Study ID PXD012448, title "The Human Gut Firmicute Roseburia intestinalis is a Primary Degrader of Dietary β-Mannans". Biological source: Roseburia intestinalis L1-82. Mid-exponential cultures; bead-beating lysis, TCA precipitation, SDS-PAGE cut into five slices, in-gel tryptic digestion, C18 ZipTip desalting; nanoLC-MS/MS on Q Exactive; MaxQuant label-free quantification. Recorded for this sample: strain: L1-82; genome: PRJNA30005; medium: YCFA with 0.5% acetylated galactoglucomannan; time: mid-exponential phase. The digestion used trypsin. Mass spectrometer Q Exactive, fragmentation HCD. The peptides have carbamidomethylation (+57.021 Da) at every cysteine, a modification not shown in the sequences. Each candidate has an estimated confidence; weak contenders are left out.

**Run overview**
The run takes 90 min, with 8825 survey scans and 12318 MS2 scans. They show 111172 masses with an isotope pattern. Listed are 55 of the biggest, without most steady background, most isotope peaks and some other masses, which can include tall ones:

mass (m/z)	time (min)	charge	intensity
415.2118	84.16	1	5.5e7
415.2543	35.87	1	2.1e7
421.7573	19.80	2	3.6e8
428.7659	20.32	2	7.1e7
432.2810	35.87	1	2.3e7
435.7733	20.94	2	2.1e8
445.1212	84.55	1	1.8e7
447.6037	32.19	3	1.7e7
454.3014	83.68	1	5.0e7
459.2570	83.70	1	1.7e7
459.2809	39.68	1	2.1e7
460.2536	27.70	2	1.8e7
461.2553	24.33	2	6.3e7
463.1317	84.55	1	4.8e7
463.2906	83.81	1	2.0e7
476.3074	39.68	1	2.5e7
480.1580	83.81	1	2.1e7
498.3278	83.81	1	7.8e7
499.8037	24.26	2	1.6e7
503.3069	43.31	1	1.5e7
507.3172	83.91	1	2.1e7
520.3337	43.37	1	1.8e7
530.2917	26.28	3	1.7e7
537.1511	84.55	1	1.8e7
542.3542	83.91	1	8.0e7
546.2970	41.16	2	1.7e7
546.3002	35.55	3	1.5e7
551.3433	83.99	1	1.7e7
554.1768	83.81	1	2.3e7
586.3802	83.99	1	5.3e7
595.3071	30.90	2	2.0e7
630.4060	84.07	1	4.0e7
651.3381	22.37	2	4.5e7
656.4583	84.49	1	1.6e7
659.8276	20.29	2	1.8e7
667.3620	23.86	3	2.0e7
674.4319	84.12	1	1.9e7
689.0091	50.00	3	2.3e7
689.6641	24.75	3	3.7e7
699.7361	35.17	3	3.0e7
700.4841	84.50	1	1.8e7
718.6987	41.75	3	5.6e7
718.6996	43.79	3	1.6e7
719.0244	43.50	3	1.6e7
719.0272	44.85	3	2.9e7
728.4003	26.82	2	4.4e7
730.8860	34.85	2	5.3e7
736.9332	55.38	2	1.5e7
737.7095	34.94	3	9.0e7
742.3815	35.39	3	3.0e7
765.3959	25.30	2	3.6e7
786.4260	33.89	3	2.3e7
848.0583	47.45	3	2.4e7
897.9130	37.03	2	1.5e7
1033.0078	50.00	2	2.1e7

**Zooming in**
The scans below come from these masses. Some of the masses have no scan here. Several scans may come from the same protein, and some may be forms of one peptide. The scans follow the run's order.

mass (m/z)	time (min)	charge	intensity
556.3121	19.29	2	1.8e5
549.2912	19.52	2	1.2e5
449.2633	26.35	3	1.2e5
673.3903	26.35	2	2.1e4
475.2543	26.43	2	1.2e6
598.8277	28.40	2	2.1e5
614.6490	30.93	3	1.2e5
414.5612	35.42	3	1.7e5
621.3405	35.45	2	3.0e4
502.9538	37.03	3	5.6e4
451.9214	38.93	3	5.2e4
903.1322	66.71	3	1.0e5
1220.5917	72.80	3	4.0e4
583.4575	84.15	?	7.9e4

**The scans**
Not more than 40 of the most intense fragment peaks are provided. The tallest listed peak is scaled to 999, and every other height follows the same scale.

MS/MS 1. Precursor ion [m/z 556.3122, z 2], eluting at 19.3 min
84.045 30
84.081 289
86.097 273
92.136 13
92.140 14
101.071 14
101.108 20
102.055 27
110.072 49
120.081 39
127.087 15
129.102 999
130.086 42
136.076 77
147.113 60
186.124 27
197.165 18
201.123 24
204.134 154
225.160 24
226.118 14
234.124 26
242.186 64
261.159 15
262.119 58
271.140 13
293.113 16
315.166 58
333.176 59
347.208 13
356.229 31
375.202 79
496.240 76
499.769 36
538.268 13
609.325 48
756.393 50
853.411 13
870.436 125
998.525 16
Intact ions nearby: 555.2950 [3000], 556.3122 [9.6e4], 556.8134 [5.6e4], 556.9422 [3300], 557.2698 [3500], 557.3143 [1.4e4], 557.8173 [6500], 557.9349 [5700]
Sequence: LKNFLYEGK (very high, 99%)
Source protein: Putative TIGR00725 family protein (RIL182_02584, C7GHK3)
Interpreted peaks: 84.045 [imm. E-H2O], 84.081 [imm. K-NH3], 86.097 [imm. L/I], 101.108 [imm. K], 102.055 [imm. E], 120.081 [imm. F], 129.102 [y1-H2O], 130.086 [y1-NH3], 136.076 [imm. Y], 147.113 [y1], 186.124 [y2-H2O], 204.134 [y2], 225.160 [b2-NH3], 234.124 [int NF-CO], 242.186 [b2], 261.159 [int FL], 262.119 [int NF], 293.113 [int YE], 315.166 [y3-H2O], 333.176 [y3], 356.229 [b3], 375.202 [int NFL], 496.240 [y4], 499.769 [y8²⁺], 538.268 [int NFLY], 609.325 [y5], 756.393 [y6], 853.411 [y7-NH3], 870.436 [y7], 998.525 [y8]

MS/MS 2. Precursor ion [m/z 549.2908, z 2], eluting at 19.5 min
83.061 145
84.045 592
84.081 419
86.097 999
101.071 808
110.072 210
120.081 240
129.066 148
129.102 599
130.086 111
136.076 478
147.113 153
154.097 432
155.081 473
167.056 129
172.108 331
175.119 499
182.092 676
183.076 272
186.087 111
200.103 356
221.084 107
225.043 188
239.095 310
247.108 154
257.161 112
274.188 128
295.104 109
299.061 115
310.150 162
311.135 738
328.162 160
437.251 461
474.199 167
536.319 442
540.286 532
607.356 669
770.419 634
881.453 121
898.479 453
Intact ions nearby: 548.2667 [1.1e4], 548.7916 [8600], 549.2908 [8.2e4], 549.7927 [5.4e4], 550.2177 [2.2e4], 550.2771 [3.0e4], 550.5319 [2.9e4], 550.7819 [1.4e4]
Sequence: QAQYAVYVR (very high, 99%)
Source protein: Aspartate carbamoyltransferase (pyrB, A0AAQ2UB41)
Interpreted peaks: 84.045 [imm. Q-NH3], 101.071 [a1], 136.076 [imm. Y], 172.108 [a2], 175.119 [y1], 182.092 [b2-H2O], 183.076 [b2-NH3], 200.103 [b2], 257.161 [y2-NH3], 274.188 [y2], 310.150 [b3-H2O], 311.135 [b3-NH3], 328.162 [b3], 437.251 [y3], 474.199 [b4-NH3], 536.319 [y4], 540.286 [precursor-H2O²⁺], 607.356 [y5], 770.419 [y6], 881.453 [y7-NH3], 898.479 [y7]

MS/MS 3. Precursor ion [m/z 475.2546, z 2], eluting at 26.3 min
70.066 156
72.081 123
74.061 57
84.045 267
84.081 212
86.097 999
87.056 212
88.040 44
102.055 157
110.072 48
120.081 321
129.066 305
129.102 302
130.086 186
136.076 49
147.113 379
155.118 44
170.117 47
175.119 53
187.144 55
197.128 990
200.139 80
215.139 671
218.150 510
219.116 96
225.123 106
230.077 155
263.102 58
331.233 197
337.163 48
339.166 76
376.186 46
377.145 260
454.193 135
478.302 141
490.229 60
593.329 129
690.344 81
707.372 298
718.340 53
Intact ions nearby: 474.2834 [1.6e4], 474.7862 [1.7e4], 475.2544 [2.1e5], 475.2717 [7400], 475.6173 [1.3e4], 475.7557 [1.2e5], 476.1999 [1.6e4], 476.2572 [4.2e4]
Sequence: EINDFLAK (very high, 99%)
Source protein: Hydrid cluster protein-associated redox disulfide domain protein (RIL182_03896, C7G5U0)
Interpreted peaks: 84.045 [imm. E-H2O], 84.081 [imm. K-NH3], 86.097 [imm. L/I], 87.056 [imm. N], 88.040 [imm. D], 102.055 [a1], 120.081 [imm. F], 129.102 [y1-H2O], 130.086 [y1-NH3], 147.113 [y1], 200.139 [y2-H2O], 215.139 [a2], 218.150 [y2], 225.123 [b2-H2O], 230.077 [int ND], 263.102 [int DF], 331.233 [y3], 339.166 [b3-H2O], 376.186 [int DFL], 377.145 [int NDF], 454.193 [b4-H2O], 478.302 [y4], 490.229 [int INDF], 593.329 [y5], 690.344 [y6-NH3], 707.372 [y6]

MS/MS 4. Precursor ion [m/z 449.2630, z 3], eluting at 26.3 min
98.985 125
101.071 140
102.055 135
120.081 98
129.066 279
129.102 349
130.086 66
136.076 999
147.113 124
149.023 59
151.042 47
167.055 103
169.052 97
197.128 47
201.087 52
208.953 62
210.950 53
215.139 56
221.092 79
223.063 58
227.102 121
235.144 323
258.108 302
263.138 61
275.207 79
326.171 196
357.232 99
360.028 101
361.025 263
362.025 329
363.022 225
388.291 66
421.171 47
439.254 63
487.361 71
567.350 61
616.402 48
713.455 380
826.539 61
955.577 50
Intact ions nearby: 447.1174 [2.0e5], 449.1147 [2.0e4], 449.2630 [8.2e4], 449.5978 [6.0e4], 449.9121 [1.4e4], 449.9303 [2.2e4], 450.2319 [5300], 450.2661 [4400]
Sequence: VYGAELPEVLKK (very high, 99%)
Source protein: Uncharacterized protein (RIL182_03518, C7G876)
Interpreted peaks: 101.071 [int GA-CO], 102.055 [imm. E], 129.066 [int GA], 129.102 [y1-H2O], 130.086 [y1-NH3], 136.076 [imm. Y], 147.113 [y1], 201.087 [int AE], 221.092 [int YG], 227.102 [int PE], 235.144 [a2], 258.108 [int GAE], 263.138 [b2], 275.207 [y2], 326.171 [int PEV], 357.232 [y6²⁺], 388.291 [y3], 421.171 [int YGAE], 439.254 [int LPEV], 487.361 [y4], 567.350 [int PEVLK], 616.402 [y5], 713.455 [y6], 826.539 [y7], 955.577 [y8]

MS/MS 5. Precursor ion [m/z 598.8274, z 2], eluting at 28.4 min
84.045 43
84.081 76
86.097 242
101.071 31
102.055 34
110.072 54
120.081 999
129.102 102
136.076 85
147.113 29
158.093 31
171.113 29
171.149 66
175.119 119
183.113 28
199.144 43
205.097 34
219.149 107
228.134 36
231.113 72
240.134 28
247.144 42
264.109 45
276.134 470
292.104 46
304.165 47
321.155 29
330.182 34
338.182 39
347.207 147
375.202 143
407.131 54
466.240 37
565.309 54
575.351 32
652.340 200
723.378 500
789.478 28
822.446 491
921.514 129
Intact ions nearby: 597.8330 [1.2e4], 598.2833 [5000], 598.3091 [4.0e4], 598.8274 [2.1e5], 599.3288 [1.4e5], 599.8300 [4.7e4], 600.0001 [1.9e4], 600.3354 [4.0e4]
Sequence: AGFVVASVQYR (very high, 99%)
Source protein: Dipeptidyl aminopeptidase 4 (dap4, C7GD58)
Interpreted peaks: 84.045 [imm. Q-NH3], 101.071 [a2], 120.081 [imm. F], 136.076 [imm. Y], 158.093 [y1-NH3], 171.113 [int VA], 171.149 [int VV-CO], 175.119 [y1], 199.144 [int VV], 205.097 [int GF], 219.149 [int FV-CO], 228.134 [int VQ], 247.144 [int FV], 276.134 [b3], 304.165 [int GFV], 321.155 [y2-NH3], 338.182 [y2], 347.207 [a4], 375.202 [b4], 466.240 [y3], 565.309 [y4], 652.340 [y5], 723.378 [y6], 822.446 [y7], 921.514 [y8]

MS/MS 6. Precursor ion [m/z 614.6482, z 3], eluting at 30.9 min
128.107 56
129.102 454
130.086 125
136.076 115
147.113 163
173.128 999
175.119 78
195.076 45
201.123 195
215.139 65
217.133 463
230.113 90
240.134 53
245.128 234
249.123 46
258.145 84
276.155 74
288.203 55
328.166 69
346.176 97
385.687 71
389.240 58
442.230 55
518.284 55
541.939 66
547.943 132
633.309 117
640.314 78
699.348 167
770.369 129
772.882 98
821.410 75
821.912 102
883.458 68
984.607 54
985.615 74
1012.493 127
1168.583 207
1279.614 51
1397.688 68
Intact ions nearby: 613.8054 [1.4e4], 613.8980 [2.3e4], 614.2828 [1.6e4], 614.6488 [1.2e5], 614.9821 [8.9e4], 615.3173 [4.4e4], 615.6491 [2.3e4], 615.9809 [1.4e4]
Sequence: TVPFTQGVELHDELEK (very high, 99%)
Source protein: Dipeptidyl aminopeptidase 4 (dap4, C7GD58)
Interpreted peaks: 129.102 [y1-H2O], 130.086 [y1-NH3], 147.113 [y1], 173.128 [a2], 201.123 [b2], 217.133 [int PF-CO], 230.113 [int TQ], 245.128 [int PF], 249.123 [int FT], 258.145 [y2-H2O], 276.155 [y2], 328.166 [int PFT-H2O], 346.176 [int PFT], 385.687 [y6²⁺], 389.240 [y3], 442.230 [y7²⁺], 518.284 [y4], 547.943 [y14³⁺], 633.309 [y5], 640.314 [y11-NH3²⁺], 699.348 [y12²⁺], 770.369 [y6], 772.882 [y13²⁺], 821.410 [y14²⁺], 821.912 [y14²⁺ 13C], 883.458 [y7], 1012.493 [y8], 1168.583 [y10], 1279.614 [y11-NH3], 1397.688 [y12]

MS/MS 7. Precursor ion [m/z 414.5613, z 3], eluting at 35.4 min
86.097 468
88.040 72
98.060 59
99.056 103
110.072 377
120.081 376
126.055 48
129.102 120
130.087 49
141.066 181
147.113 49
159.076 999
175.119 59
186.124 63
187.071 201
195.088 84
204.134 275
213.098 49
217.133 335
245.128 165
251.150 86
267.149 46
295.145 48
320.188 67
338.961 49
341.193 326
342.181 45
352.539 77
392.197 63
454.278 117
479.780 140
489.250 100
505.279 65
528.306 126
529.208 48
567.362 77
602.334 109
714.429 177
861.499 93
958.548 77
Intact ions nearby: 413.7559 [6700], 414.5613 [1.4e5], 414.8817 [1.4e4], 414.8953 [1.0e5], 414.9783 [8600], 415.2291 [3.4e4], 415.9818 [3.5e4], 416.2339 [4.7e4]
Sequence: DAPPFFIIHGK (very high, 99%)
Source protein: Dipeptidyl aminopeptidase 4 (dap4, C7GD58)
Interpreted peaks: 86.097 [imm. L/I], 88.040 [a1], 110.072 [imm. H], 120.081 [imm. F], 129.102 [y1-H2O], 130.087 [y1-NH3], 147.113 [y1], 159.076 [a2], 186.124 [y2-H2O], 187.071 [b2], 195.088 [int HG], 204.134 [y2], 217.133 [int PF-CO], 245.128 [int PF], 251.150 [int IH], 267.149 [int FF-CO], 295.145 [int FF], 320.188 [y8³⁺], 341.193 [y3], 342.181 [int PPF], 352.539 [y9³⁺], 392.197 [int PFF], 454.278 [y4], 479.780 [y8²⁺], 489.250 [int PPFF], 505.279 [int PFFI], 528.306 [y9²⁺], 567.362 [y5], 602.334 [int PPFFI], 714.429 [y6], 861.499 [y7], 958.548 [y8]

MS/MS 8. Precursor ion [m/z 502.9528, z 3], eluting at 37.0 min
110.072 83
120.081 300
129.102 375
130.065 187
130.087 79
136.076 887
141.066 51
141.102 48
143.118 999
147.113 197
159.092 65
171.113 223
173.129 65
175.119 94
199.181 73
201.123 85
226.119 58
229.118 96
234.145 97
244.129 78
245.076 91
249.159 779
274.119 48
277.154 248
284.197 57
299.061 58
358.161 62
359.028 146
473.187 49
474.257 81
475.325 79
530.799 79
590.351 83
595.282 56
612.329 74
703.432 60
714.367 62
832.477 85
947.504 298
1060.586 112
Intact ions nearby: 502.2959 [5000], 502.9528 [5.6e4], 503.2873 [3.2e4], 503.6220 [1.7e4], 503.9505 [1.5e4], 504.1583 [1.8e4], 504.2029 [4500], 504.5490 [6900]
Sequence: GIIYIDEIDKISK (very high, 99%)
Source protein: ATP-dependent Clp protease ATP-binding subunit ClpX (clpX_1, A0A173TBC7)
Interpreted peaks: 129.102 [y1-H2O], 130.087 [y1-NH3], 136.076 [imm. Y], 143.118 [a2], 147.113 [y1], 171.113 [b2], 173.129 [int IS-CO], 201.123 [int IS], 229.118 [int ID], 234.145 [y2], 244.129 [int DK], 245.076 [int DE], 249.159 [int IY-CO], 277.154 [int IY], 284.197 [b3], 358.161 [int IDE], 473.187 [int DEID], 474.257 [y8²⁺], 475.325 [y4], 530.799 [y9²⁺], 590.351 [y5], 612.329 [y10²⁺], 703.432 [y6], 832.477 [y7], 947.504 [y8], 1060.586 [y9]

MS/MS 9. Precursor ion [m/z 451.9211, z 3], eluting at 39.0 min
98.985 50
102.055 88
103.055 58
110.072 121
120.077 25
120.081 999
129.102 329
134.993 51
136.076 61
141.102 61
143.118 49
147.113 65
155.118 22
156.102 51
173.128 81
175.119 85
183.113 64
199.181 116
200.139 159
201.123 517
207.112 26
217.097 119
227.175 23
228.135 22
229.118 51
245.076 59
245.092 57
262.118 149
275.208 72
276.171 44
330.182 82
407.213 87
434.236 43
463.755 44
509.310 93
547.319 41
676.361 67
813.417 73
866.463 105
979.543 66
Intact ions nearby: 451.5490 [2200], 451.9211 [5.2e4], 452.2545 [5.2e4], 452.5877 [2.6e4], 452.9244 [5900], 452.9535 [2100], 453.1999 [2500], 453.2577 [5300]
Sequence: FNIIDEISFKK (very high, 99%)
Source protein: Uncharacterized protein (RIL182_03518, C7G876)
Interpreted peaks: 102.055 [imm. E], 120.081 [imm. F], 129.102 [y1-H2O], 147.113 [y1], 245.092 [b2-NH3], 262.118 [b2], 275.208 [y2], 509.310 [y4], 866.463 [y7], 979.543 [y8]

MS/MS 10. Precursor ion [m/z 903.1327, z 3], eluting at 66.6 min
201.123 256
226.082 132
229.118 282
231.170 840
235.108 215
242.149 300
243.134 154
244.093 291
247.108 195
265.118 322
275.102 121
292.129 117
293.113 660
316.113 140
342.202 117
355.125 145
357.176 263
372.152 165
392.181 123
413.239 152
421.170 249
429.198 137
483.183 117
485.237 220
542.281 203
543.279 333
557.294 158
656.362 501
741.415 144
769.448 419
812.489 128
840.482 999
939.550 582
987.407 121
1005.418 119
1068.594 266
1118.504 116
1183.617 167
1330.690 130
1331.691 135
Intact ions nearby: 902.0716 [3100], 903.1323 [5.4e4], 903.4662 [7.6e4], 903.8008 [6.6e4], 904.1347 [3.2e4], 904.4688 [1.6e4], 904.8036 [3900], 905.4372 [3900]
Sequence: unidentified

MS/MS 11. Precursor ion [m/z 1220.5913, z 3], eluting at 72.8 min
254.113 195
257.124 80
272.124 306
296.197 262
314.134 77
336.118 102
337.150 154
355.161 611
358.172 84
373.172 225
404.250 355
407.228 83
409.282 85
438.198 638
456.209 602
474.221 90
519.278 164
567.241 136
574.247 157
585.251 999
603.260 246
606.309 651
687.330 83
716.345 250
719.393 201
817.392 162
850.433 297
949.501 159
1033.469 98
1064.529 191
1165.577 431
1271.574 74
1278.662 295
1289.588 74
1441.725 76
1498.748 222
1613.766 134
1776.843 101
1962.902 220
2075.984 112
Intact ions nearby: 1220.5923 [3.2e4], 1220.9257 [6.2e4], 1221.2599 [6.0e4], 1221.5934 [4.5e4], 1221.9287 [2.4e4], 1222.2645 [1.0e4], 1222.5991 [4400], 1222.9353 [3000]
Sequence: unidentified

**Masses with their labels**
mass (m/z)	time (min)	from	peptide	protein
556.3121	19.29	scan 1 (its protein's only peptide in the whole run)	LKNFLYEGK	Putative TIGR00725 family protein (C7GHK3) (rests on one peptide)
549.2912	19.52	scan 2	QAQYAVYVR	pyrB
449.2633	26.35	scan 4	VYGAELPEVLKK	Uncharacterized protein (C7G876)
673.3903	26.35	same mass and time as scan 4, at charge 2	VYGAELPEVLKK	Uncharacterized protein (C7G876)
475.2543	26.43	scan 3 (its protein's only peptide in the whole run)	EINDFLAK	Hydrid cluster protein-associated redox disulfide domain protein (C7G5U0) (rests on one peptide)
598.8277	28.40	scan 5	AGFVVASVQYR	dap4
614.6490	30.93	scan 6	TVPFTQGVELHDELEK	dap4
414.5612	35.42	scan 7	DAPPFFIIHGK	dap4
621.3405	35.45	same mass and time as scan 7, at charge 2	DAPPFFIIHGK	dap4
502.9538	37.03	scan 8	GIIYIDEIDKISK	ATP-dependent Clp protease ATP-binding subunit ClpX (A0A173TBC7)
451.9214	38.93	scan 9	FNIIDEISFKK	Uncharacterized protein (C7G876)
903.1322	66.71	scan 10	unassigned	-
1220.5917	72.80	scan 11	unassigned	-
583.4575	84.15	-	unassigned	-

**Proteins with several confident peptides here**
- Scans 4 and 9: 2 peptides of Uncharacterized protein (RIL182_03518, C7G876). These scans cover residues 26-37 and 100-110 of its 119 residues.
- Scans 5, 6 and 7: 3 peptides of Dipeptidyl aminopeptidase 4 (dap4, C7GD58). These scans cover residues 79-89, 214-224 and 228-243 of its 280 residues.